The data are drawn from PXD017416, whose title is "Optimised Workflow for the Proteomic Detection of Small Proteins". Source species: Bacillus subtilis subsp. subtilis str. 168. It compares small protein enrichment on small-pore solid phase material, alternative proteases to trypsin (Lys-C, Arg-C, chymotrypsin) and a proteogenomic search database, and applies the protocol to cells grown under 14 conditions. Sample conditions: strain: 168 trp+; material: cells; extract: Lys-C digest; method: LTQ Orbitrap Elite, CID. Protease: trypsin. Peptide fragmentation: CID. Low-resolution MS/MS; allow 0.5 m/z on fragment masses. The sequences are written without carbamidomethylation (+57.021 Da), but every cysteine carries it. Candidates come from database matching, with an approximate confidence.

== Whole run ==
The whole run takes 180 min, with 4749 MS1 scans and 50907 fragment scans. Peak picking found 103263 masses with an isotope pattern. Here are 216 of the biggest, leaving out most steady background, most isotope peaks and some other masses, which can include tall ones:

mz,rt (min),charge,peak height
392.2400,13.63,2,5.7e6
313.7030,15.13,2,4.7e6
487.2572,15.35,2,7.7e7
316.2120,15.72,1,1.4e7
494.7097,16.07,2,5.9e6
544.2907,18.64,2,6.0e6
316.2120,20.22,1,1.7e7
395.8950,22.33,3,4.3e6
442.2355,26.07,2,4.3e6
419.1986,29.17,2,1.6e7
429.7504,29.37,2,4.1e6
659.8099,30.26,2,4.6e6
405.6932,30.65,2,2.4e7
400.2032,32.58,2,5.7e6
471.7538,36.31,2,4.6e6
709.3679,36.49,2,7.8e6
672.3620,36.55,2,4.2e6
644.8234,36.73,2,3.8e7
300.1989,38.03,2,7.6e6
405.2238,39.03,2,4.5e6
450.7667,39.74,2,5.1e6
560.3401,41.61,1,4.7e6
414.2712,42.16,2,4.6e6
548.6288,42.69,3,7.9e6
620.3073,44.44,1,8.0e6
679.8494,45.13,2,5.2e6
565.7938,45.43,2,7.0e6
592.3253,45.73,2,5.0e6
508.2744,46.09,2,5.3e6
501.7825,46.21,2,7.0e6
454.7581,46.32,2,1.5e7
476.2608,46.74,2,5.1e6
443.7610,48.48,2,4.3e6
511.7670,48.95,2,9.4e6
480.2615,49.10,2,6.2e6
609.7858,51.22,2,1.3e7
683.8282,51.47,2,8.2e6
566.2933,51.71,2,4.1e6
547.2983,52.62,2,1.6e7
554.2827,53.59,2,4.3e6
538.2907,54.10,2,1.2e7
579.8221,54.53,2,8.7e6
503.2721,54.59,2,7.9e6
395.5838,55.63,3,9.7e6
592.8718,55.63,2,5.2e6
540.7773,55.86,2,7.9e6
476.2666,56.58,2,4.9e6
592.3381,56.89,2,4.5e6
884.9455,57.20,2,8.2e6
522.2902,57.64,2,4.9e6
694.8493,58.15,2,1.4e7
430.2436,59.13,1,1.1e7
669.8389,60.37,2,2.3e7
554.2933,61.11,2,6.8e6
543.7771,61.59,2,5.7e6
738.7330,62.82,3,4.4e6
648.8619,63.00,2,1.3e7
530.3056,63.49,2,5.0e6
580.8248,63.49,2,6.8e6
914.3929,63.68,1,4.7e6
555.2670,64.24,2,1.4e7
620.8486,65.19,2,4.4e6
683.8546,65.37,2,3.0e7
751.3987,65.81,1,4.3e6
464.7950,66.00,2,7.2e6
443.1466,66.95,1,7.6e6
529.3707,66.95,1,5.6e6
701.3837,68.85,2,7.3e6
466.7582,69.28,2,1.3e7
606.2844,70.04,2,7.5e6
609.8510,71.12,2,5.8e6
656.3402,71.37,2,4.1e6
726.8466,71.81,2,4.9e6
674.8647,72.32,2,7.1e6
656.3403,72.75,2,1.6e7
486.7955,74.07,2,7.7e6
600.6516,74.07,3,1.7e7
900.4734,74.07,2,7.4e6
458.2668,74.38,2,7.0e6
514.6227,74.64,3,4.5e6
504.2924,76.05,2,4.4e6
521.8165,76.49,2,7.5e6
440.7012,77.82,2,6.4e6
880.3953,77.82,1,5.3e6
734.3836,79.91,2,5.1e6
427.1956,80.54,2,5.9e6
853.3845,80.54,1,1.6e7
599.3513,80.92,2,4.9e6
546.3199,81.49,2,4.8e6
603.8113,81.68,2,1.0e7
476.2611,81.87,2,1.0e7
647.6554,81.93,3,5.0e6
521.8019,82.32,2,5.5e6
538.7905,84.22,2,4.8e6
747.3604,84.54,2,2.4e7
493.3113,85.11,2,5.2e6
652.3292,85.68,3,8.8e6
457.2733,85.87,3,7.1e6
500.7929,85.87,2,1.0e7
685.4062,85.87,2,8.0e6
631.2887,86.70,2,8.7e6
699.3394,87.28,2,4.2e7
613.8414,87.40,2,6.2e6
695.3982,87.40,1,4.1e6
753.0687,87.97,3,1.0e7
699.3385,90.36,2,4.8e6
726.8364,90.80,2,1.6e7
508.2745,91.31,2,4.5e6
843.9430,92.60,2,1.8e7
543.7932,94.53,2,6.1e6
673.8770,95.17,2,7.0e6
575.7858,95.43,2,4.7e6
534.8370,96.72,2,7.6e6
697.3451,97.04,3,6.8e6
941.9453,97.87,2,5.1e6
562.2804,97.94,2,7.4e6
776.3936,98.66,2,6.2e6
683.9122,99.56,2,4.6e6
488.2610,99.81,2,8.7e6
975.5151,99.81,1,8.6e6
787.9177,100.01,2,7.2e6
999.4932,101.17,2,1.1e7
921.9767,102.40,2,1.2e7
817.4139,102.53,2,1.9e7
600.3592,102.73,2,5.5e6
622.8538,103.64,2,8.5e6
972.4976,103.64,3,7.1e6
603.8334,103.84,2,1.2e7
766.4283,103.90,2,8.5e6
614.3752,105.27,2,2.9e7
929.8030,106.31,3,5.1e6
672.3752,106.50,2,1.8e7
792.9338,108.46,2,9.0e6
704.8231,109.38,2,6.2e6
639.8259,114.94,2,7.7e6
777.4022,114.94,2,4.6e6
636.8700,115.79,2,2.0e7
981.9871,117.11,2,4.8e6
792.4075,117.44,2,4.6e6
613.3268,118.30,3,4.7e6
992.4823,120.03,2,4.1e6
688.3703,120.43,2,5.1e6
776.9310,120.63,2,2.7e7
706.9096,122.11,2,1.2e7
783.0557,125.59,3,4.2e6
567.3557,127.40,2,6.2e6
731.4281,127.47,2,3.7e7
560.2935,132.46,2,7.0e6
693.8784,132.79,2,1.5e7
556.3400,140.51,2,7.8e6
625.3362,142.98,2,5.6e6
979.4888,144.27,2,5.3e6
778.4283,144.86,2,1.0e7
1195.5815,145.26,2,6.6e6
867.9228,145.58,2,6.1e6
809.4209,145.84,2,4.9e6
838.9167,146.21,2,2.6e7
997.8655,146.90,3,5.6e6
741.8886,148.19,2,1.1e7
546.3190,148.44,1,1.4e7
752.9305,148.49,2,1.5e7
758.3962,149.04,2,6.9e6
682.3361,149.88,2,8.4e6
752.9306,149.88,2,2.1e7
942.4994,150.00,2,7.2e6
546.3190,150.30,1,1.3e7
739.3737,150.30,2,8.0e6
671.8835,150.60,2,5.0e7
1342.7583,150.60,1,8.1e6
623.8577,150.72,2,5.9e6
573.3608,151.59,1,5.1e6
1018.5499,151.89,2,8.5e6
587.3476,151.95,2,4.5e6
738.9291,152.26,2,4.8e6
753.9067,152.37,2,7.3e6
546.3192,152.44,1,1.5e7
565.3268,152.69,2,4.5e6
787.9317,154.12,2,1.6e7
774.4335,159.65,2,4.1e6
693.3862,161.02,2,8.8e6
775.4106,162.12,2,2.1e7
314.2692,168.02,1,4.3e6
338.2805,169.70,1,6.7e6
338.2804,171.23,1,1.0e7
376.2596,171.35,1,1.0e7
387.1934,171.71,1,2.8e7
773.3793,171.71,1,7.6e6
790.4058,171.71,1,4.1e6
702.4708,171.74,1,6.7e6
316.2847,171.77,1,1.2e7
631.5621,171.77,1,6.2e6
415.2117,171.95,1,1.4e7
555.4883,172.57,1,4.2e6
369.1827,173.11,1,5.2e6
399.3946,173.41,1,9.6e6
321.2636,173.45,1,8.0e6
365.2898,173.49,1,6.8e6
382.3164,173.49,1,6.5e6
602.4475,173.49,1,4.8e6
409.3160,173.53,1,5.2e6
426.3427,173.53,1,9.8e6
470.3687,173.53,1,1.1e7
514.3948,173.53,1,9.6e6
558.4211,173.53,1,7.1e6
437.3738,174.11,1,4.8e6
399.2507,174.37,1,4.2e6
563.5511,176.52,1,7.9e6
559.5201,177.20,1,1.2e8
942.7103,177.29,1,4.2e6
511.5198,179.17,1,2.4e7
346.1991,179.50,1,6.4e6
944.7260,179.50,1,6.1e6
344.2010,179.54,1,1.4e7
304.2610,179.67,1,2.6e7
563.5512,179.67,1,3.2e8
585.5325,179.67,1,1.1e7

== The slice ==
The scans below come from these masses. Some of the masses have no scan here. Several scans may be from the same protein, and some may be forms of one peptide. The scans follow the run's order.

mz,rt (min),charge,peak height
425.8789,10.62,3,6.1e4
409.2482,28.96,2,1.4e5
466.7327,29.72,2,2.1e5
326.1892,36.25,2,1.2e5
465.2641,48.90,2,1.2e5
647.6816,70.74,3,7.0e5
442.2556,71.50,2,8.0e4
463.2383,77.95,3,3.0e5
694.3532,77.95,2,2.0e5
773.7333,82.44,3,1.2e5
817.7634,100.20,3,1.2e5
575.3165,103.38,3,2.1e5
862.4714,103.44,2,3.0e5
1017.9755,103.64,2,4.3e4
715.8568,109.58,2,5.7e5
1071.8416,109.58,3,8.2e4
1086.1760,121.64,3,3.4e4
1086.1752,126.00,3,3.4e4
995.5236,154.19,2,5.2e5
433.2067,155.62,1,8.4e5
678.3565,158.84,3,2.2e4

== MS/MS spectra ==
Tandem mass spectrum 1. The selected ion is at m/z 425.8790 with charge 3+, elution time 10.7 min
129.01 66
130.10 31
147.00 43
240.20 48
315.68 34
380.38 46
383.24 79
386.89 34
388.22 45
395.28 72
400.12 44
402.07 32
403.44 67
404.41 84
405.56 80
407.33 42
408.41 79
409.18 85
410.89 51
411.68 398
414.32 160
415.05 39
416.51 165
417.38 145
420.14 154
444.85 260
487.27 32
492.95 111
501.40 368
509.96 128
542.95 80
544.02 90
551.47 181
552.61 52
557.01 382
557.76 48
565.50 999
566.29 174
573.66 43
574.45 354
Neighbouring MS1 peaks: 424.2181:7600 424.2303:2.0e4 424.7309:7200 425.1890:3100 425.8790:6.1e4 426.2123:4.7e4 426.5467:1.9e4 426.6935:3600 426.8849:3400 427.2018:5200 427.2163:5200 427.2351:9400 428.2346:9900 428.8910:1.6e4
Labelled peaks:
147.00 → y(1) +K
388.22 → y(3) +LQ
380.38 → b(5)++
444.85 → b(6)++ +E
501.40 → b(7)++ +L
565.50 → b(8)++ +Q
420.14 → precursor-H2O+++
Putative IDs:
1. (+43.01)-CRNREELQK, 0.85
From: D-alanine--D-alanine ligase (ddl, P96612)

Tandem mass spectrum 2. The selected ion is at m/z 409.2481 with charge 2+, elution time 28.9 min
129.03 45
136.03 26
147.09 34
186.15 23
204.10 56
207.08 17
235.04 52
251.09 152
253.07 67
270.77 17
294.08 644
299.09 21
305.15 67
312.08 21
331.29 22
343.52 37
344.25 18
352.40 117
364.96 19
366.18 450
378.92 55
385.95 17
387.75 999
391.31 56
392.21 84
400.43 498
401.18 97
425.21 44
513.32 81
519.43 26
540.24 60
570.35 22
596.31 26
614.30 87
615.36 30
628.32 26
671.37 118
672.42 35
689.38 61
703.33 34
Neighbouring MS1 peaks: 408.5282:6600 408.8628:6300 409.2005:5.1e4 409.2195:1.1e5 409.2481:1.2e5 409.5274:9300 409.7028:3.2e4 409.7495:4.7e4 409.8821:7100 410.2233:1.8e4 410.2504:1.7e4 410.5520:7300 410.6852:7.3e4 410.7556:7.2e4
Labelled peaks:
147.09 → y(1) +K
204.10 → y(2) +G
305.15 → y(3) +T
519.43 → y(5) +TI
299.09 → b(2) +(+43.01)-VR
513.32 → b(4) +TI
614.30 → b(5) +T
671.37 → b(6) +G
129.03 → y(1)-H2O
186.15 → y(2)-H2O
251.09 → y(5)-H2O++
596.31 → b(5)-H2O
400.43 → precursor-H2O++
615.36 → b(5) M+1
672.42 → b(6) M+1
Putative IDs:
1. (+43.01)-VRTITGK, 0.85
From: Glutathione peroxidase homolog BsaA (bsaA, P52035)

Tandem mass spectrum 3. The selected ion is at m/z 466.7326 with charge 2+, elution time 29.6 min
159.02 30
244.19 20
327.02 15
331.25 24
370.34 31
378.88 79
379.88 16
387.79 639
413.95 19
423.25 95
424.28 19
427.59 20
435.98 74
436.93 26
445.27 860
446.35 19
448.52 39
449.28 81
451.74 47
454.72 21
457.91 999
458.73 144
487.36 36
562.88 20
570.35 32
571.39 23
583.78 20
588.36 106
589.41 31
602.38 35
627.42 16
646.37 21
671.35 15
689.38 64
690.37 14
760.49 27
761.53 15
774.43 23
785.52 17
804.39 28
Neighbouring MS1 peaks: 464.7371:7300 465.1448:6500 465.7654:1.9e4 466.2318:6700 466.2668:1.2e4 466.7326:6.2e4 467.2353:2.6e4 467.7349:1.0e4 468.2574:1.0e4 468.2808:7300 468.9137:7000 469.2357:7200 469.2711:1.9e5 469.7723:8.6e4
Labelled peaks:
244.19 → y(2) +PK
331.25 → y(3) +S
487.36 → y(4) +R
588.36 → y(5) +T
774.43 → y(6) +W
387.79 → y(6)++
602.38 → b(4)
689.38 → b(5) +S
570.35 → y(5)-H2O
671.35 → b(5)-H2O
457.91 → precursor-H2O++
589.41 → y(5) M+1
690.37 → b(5) M+1
Putative IDs:
1. (+43.01)-DWTRSPK, 0.85
From: D-alanine--D-alanine ligase (ddl, P96612)

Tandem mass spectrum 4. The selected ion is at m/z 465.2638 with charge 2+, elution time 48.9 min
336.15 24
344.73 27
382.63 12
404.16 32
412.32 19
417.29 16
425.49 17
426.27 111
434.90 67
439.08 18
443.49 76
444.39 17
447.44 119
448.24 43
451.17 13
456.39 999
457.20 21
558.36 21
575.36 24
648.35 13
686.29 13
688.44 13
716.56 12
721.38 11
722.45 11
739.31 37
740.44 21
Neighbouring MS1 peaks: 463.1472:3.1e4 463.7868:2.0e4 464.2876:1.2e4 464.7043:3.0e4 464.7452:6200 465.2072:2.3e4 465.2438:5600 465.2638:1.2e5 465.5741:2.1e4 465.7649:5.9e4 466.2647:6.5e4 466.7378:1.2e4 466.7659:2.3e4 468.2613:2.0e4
Labelled peaks:
404.16 → y(3) +HTF
575.36 → y(4) +K(+43.01)
344.73 → y(5)++ +I
558.36 → y(4)-NH3
456.39 → precursor-H2O++
Putative IDs:
1. QLIK(+43.01)HTF, 0.60
From: D-alanine--D-alanine ligase (ddl, P96612), if the peptide is right

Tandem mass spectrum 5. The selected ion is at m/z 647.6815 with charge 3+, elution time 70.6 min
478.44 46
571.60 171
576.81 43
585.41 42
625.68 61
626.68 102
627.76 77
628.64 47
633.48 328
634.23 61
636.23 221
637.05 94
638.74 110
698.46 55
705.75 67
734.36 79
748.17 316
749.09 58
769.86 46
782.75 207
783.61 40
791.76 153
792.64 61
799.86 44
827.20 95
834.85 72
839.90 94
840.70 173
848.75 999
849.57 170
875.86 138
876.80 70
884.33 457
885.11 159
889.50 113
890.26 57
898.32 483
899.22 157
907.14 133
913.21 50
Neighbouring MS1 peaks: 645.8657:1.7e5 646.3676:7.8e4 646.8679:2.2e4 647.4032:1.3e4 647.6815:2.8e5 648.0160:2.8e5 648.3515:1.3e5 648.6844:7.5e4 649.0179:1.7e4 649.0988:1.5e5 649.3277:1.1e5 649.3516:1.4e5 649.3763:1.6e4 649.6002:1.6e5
Labelled peaks:
636.23 → y(12)++
478.44 → b(8)++
585.41 → b(10)++ +LT
698.46 → b(12)++ +EP
748.17 → b(13)++ +V
791.76 → b(14)++ +S
848.75 → b(15)++ +N
898.32 → b(16)++ +V
571.60 → y(15)+++ or y(10)++
Putative IDs:
1. (+43.01)-GEWVRGARLTEPVSNVK, 0.75
From: D-alanine--D-alanine ligase (ddl, P96612), if the peptide is right

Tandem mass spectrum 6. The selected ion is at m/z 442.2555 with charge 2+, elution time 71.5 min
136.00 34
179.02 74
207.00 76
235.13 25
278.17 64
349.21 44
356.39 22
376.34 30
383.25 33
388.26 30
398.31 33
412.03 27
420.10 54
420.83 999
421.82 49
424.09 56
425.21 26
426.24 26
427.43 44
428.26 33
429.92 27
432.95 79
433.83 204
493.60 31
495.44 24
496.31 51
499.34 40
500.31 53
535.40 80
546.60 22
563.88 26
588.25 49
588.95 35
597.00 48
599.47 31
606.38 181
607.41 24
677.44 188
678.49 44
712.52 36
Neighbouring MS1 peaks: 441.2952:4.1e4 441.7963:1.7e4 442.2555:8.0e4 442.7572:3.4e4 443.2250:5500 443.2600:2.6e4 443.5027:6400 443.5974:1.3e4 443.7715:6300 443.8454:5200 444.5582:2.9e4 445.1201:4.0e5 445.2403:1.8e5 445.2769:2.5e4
Labelled peaks:
388.26 → y(3) +LKK
535.40 → y(4) +F
606.38 → y(5) +A
677.44 → y(6) +A
278.17 → b(2) +(+43.01)-YA
349.21 → b(3) +A
496.31 → b(4) +F
179.02 → a(1)
607.41 → y(5) M+1
678.49 → y(6) M+1
Putative IDs:
1. (+43.01)-YAAFLKK, 0.85
From: D-alanine--D-alanine ligase (ddl, P96612)

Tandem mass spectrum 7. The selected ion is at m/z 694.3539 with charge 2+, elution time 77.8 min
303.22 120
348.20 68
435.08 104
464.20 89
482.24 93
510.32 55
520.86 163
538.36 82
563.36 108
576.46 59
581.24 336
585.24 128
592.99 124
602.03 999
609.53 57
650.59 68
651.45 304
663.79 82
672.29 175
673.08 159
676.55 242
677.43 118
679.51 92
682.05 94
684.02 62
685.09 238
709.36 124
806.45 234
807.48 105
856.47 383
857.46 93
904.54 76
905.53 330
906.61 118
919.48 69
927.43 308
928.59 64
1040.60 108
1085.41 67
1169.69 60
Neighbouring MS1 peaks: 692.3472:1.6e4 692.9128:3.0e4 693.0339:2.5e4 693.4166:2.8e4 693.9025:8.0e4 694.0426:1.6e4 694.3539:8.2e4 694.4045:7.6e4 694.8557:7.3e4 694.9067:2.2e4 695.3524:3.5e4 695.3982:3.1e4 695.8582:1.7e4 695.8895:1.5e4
Labelled peaks:
303.22 → y(2) +RK
581.24 → y(4) +YD
709.36 → y(5) +Q
856.47 → y(6) +F
927.43 → y(7) +A
464.20 → y(7)++
1040.60 → y(8) +L
520.86 → y(8)++
1169.69 → y(9) +E
585.24 → y(9)++
348.20 → b(3) +AFE
1085.41 → b(9)
563.36 → y(4)-H2O
576.46 → y(9)-H2O++
857.46 → y(6) M+1
928.59 → y(7) M+1
Putative IDs:
1. AFELAFQYDRK, 0.99
From: D-alanine--D-alanine ligase (ddl, P96612)

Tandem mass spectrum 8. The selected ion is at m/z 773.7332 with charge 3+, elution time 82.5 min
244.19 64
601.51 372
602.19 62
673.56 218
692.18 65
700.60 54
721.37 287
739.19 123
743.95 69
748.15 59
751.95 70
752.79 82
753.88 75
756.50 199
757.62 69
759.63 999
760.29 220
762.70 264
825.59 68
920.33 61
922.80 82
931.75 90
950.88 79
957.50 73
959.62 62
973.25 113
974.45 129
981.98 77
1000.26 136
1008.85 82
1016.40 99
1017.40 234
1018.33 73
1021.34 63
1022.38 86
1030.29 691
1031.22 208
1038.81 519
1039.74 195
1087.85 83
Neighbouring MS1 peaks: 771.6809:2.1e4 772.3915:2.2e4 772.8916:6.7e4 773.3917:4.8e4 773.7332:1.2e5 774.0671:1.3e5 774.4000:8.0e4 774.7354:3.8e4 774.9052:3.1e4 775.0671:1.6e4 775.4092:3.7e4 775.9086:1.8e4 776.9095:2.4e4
Labelled peaks: nothing assigned
Putative IDs: no peptide assigned

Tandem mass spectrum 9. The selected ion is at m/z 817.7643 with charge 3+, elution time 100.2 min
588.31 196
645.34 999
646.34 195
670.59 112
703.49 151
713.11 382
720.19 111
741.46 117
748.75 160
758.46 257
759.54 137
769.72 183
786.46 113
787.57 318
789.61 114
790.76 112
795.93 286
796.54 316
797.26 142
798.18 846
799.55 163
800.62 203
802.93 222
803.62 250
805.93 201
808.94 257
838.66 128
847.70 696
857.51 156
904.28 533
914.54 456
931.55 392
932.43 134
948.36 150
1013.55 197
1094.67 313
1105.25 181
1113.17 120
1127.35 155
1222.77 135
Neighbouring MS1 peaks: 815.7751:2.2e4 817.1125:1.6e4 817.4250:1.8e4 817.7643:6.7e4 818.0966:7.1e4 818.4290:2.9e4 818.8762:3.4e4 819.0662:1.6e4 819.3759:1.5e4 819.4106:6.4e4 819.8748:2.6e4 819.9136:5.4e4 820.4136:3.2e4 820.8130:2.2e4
Labelled peaks:
588.31 → y(5)
645.34 → y(6) +G
758.46 → y(7) +L
857.51 → y(8) +V
914.54 → y(9) +G
1127.35 → y(21)++
713.11 → b(13)++
769.72 → b(14)++ +I
798.18 → b(15)++ +G
847.70 → b(16)++ +V
904.28 → b(17)++ +L
838.66 → b(16)-H2O++
646.34 → y(6) M+1
759.54 → y(7) M+1
Putative IDs:
1. VVVEEGINGREIEIGVLGNDDPK, 0.90
From: D-alanine--D-alanine ligase (ddl, P96612)

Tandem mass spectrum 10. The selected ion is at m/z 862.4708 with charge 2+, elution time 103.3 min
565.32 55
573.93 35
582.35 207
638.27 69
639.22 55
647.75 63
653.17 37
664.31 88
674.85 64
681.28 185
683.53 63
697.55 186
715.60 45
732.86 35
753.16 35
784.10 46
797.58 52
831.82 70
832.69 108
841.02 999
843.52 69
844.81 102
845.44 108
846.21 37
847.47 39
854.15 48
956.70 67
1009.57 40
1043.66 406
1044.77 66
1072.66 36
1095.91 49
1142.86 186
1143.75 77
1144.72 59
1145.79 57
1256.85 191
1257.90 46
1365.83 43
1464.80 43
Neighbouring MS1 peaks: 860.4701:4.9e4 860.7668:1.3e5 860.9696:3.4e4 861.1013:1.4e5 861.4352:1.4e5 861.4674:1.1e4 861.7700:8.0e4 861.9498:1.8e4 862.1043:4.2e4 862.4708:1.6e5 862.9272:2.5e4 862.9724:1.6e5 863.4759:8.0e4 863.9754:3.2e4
Labelled peaks:
715.60 → y(7)
843.52 → y(8) +Q
956.70 → y(9) +L
1043.66 → y(10) +S
1142.86 → y(11) +V
1256.85 → y(12) +N
797.58 → y(15)++ +AEH
582.35 → b(5)
681.28 → b(6) +V
1009.57 → b(9) +SLQ
1365.83 → b(13)
1464.80 → b(14) +V
565.32 → b(5)-NH3
664.31 → b(6)-NH3
697.55 → y(7)-H2O or y(13)++
1044.77 → y(10) M+1
1143.75 → y(11) M+1
1257.90 → y(12) M+1
Putative IDs:
1. (+43.01)-SAEHNVSLQTALAVIK, 0.85
From: D-alanine--D-alanine ligase (ddl, P96612)

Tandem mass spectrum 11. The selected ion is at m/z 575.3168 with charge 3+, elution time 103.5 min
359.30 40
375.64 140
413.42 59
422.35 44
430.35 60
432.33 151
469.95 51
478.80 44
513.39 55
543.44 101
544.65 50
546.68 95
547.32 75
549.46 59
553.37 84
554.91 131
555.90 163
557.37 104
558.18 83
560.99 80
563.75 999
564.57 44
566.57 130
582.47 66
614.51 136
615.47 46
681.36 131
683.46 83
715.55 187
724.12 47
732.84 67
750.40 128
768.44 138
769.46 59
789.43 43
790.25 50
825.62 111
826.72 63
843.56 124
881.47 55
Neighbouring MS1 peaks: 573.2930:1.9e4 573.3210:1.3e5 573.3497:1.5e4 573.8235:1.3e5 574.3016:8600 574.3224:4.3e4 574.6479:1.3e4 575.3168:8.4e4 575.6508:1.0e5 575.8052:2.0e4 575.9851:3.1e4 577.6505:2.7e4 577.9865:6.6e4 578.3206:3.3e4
Same neutral mass as scan 10, at another charge and at about the same time. Recurring here: scan 10's b(6), y(7) and y(8).
Labelled peaks:
359.30 → y(3) +VIK
430.35 → y(4) +A
543.44 → y(5) +L
614.51 → y(6) +A
715.55 → y(7) +T
843.56 → y(8) +Q
422.35 → y(8)++
478.80 → y(9)++ +L
681.36 → b(6)
768.44 → b(7) +S
881.47 → b(8) +L
555.90 → b(10)++ +QT
683.46 → b(13)++ +ALA
732.84 → b(14)++ +V
825.62 → y(8)-H2O
513.39 → y(10)-H2O++
563.75 → y(11)-NH3++
750.40 → b(7)-H2O
432.33 → b(8)-H2O++
615.47 → y(6) M+1
769.46 → b(7) M+1
826.72 → y(8)-H2O M+1
Putative IDs:
1. (+43.01)-SAEHNVSLQTALAVIK, 0.80
From: D-alanine--D-alanine ligase (ddl, P96612), if the peptide is right

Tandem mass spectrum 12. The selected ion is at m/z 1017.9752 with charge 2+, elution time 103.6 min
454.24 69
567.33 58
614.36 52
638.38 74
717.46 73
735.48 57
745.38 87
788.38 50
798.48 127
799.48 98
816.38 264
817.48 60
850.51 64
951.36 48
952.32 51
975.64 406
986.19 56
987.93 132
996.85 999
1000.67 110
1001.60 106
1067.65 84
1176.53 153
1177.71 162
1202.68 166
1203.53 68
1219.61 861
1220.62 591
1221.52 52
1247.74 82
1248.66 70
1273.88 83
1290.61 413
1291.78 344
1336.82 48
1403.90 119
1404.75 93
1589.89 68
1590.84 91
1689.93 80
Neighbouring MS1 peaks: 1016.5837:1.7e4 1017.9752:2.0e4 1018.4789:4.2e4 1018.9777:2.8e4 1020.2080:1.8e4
Labelled peaks:
735.48 → y(5)
850.51 → y(6) +D
951.36 → y(7) +T
1219.61 → y(9) +PK(+43.01)
1290.61 → y(10) +A
1403.90 → y(11) +I
1589.89 → y(13) +GE
745.38 → b(7)
816.38 → b(8) +A
614.36 → b(6)-H2O
798.48 → b(8)-H2O
1067.65 → b(10)-NH3
788.38 → a(8)
817.48 → b(8) M+1
1220.62 → y(9) M+1
1291.78 → y(10) M+1
1404.75 → y(11) M+1
Putative IDs:
1. CSVVGEIAPK(+43.01)TDFYDYK, 0.40
From: D-alanine--D-alanine ligase (ddl, P96612), if the peptide is right

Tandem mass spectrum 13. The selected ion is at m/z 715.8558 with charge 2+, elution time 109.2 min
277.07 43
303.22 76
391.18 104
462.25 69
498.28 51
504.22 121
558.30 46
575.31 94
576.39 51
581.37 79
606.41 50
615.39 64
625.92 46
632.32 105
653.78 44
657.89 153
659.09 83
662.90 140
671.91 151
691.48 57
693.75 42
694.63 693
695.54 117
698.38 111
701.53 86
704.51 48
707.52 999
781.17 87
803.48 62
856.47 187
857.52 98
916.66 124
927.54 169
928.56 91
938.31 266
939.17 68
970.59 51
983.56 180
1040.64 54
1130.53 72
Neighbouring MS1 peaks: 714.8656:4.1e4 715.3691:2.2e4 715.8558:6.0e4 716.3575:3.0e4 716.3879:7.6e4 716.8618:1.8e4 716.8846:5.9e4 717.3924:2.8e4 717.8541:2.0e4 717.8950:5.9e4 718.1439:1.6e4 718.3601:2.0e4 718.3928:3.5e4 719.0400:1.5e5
Against scan 7, this peptide measures about 43.00 Da heavier. The peaks in common include scan 7's y(2), y(4), y(6), y(7) and y(8). Moved by the same mass: scan 7's b(3) to 391.18.
Labelled peaks:
303.22 → y(2) +RK
581.37 → y(4) +YD
856.47 → y(6) +FQ
927.54 → y(7) +A
1040.64 → y(8) +L
391.18 → b(3) +(+43.01)-AFE
504.22 → b(4) +L
575.31 → b(5) +A
691.48 → y(5)-H2O
558.30 → b(5)-NH3
704.51 → b(6)-H2O
857.52 → y(6) M+1
928.56 → y(7) M+1
Putative IDs:
1. (+43.01)-AFELAFQYDRK, 0.85
From: D-alanine--D-alanine ligase (ddl, P96612)

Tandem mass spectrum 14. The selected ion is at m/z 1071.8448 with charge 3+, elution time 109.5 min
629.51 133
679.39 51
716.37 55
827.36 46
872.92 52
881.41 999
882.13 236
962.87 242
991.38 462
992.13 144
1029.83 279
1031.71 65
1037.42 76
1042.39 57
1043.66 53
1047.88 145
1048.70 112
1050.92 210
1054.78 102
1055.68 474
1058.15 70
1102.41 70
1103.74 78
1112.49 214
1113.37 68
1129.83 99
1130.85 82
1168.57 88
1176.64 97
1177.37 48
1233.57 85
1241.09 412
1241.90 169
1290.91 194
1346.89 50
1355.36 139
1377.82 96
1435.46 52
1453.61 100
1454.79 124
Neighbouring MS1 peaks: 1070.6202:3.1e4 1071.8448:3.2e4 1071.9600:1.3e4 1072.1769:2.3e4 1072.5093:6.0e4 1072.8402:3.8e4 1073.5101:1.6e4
Labelled peaks:
1129.83 → y(12)
629.51 → y(13)++ +K
679.39 → y(14)++ +V
881.41 → y(17)++ +PCF
962.87 → y(18)++ +Y
1047.88 → y(20)++ +LG
1233.57 → b(10)
1453.61 → b(12) +GY
1102.41 → b(9)-H2O
991.38 → b(8) or y(19)++
1130.85 → y(12) M+1
Putative IDs:
1. ESCEEVEQELGYPCFVKPANLGSSVGISK, 0.90
From: D-alanine--D-alanine ligase (ddl, P96612)

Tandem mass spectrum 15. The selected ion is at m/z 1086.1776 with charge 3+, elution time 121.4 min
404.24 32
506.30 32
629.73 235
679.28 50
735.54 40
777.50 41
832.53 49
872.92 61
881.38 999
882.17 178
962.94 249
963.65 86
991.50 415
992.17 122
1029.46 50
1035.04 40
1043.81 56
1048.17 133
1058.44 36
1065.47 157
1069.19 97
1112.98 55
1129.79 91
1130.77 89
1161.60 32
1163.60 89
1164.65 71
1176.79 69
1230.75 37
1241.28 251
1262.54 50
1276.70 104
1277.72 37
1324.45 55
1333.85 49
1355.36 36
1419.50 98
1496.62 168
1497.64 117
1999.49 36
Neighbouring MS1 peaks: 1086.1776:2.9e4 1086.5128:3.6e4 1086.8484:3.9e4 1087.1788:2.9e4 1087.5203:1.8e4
Labelled peaks:
404.24 → y(4)
1129.79 → y(12)
629.73 → y(13)++ +K
679.28 → y(14)++ +V
832.53 → y(16)++ +CF
881.38 → y(17)++ +P
962.94 → y(18)++ +Y
1419.50 → y(26)++
777.50 → b(6)
1163.60 → b(9) +EQE
1276.70 → b(10) +L
1333.85 → b(11) +G
1496.62 → b(12) +Y
1262.54 → b(21)++
991.50 → y(19)++ or b(16)-H2O++
1164.65 → b(9) M+1
1277.72 → b(10) M+1
1497.64 → b(12) M+1
Putative IDs:
1. (+43.01)-ESCEEVEQELGYPCFVKPANLGSSVGISK, 0.40
From: D-alanine--D-alanine ligase (ddl, P96612), if the peptide is right

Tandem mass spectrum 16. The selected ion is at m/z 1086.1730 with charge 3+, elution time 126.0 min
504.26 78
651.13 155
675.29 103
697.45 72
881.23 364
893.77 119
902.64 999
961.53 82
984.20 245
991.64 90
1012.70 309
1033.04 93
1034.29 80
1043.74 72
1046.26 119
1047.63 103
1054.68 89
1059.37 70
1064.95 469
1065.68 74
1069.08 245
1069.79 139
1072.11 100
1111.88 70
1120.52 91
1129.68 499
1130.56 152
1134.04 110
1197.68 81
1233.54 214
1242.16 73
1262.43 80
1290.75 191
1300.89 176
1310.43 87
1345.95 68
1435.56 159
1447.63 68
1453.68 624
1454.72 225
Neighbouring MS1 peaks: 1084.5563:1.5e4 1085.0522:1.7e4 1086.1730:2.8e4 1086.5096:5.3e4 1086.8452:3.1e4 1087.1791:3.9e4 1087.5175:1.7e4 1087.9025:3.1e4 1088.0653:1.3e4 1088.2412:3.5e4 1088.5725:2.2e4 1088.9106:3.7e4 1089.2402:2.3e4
Labelled peaks:
961.53 → y(10)
1129.68 → y(12) +PA
1300.89 → y(13) +K(+43.01)
902.64 → y(17)++
984.20 → y(18)++ +Y
1012.70 → y(19)++ +G
1069.08 → y(20)++ +L
1134.04 → y(21)++ +E
1197.68 → y(22)++ +Q
991.64 → b(8)
1120.52 → b(9) +E
1233.54 → b(10) +L
1453.68 → b(12) +GY
1111.88 → y(12)-H2O
893.77 → y(17)-H2O++
1435.56 → b(12)-H2O
1262.43 → y(23)++ or b(21)++
1290.75 → b(11) or b(22)++
1130.56 → y(12) M+1
1454.72 → b(12) M+1
Putative IDs:
1. ESCEEVEQELGYPCFVK(+43.01)PANLGSSVGISK, 0.40
From: D-alanine--D-alanine ligase (ddl, P96612), if the peptide is right

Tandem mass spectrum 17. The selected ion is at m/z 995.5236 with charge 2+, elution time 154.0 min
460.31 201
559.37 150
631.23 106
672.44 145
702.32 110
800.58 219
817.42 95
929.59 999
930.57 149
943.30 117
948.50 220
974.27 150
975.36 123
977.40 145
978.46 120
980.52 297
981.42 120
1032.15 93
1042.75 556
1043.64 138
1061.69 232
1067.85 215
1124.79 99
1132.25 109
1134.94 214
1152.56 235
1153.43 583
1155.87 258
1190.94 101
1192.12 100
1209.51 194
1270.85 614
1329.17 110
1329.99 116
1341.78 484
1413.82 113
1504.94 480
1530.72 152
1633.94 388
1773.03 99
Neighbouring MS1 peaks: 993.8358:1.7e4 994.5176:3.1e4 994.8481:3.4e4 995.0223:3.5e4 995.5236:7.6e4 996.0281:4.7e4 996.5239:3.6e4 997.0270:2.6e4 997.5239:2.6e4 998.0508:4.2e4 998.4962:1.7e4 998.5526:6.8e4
Labelled peaks:
460.31 → y(4)
559.37 → y(5) +V
672.44 → y(6) +L
800.58 → y(7) +Q
929.59 → y(8) +E
1042.75 → y(9) +I
1155.87 → y(10) +L
1270.85 → y(11) +D
1341.78 → y(12) +A
1504.94 → y(13) +Y
1633.94 → y(14) +E
948.50 → b(9)
1061.69 → b(10) +I
1530.72 → b(14)
631.23 → b(6)-H2O
702.32 → b(7)-H2O
817.42 → b(8)-H2O
1413.82 → b(13)-H2O
1773.03 → b(16) or y(16)-NH3
930.57 → y(8) M+1
1043.64 → y(9) M+1
Putative IDs:
1. EAGVEYADLIEQLVELAK, 0.99
From: D-alanine--D-alanine ligase (ddl, P96612)

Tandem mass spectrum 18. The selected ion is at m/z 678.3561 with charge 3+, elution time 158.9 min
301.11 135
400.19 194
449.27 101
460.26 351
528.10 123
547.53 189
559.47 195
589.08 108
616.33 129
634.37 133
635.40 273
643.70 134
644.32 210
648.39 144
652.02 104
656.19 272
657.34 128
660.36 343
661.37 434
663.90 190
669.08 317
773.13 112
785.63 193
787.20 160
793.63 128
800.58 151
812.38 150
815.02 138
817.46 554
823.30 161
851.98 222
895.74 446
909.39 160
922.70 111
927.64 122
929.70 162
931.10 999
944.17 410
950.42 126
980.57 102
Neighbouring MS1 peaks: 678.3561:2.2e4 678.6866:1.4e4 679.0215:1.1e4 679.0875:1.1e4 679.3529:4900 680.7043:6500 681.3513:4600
Against scan 17, the neutral mass is about 43.01 Da heavier. The peaks in common include scan 17's y(4), y(5), y(7) and y(8).
Labelled peaks:
460.26 → y(4)
559.47 → y(5) +V
800.58 → y(7) +QL
929.70 → y(8) +E
817.46 → y(14)++
895.74 → y(16)++ +GV
931.10 → y(17)++ +A
301.11 → b(3) +(+43.01)-EAG
400.19 → b(4) +V
851.98 → b(15)++
944.17 → b(17)++ +LA
Putative IDs:
1. (+43.01)-EAGVEYADLIEQLVELAK, 0.85
From: D-alanine--D-alanine ligase (ddl, P96612)

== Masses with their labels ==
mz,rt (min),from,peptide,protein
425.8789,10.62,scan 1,(+43.01)-CRNREELQK,ddl
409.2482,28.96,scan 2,(+43.01)-VRTITGK,bsaA
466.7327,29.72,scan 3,(+43.01)-DWTRSPK,ddl
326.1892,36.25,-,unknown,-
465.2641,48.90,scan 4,QLIK(+43.01)HTF (uncertain),"ddl, if the peptide is right"
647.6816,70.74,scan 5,(+43.01)-GEWVRGARLTEPVSNVK (uncertain),"ddl, if the peptide is right"
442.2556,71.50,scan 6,(+43.01)-YAAFLKK,ddl
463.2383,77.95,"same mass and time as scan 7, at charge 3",AFELAFQYDRK,ddl
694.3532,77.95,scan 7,AFELAFQYDRK,ddl
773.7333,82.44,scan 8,unknown,-
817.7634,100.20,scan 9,VVVEEGINGREIEIGVLGNDDPK,ddl
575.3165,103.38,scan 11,(+43.01)-SAEHNVSLQTALAVIK (uncertain),"ddl, if the peptide is right"
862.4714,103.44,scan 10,(+43.01)-SAEHNVSLQTALAVIK,ddl
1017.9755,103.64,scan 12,CSVVGEIAPK(+43.01)TDFYDYK (only a guess),"ddl, if the peptide is right"
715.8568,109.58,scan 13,(+43.01)-AFELAFQYDRK,ddl
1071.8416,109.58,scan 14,ESCEEVEQELGYPCFVKPANLGSSVGISK,ddl
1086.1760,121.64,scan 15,(+43.01)-ESCEEVEQELGYPCFVKPANLGSSVGISK (only a guess),"ddl, if the peptide is right"
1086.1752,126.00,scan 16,ESCEEVEQELGYPCFVK(+43.01)PANLGSSVGISK (only a guess),"ddl, if the peptide is right"
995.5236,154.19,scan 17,EAGVEYADLIEQLVELAK,ddl
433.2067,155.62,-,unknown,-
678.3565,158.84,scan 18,(+43.01)-EAGVEYADLIEQLVELAK,ddl

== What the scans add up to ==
- Scans 1, 3, 6, 7, 9, 10, 13, 14, 17 and 18: 8 peptides of D-alanine--D-alanine ligase (ddl, P96612). These scans cover residues 6-21, 146-231 and 324-341 of its 354 residues. Scans 4, 5, 11, 12, 15 and 16 may belong here too.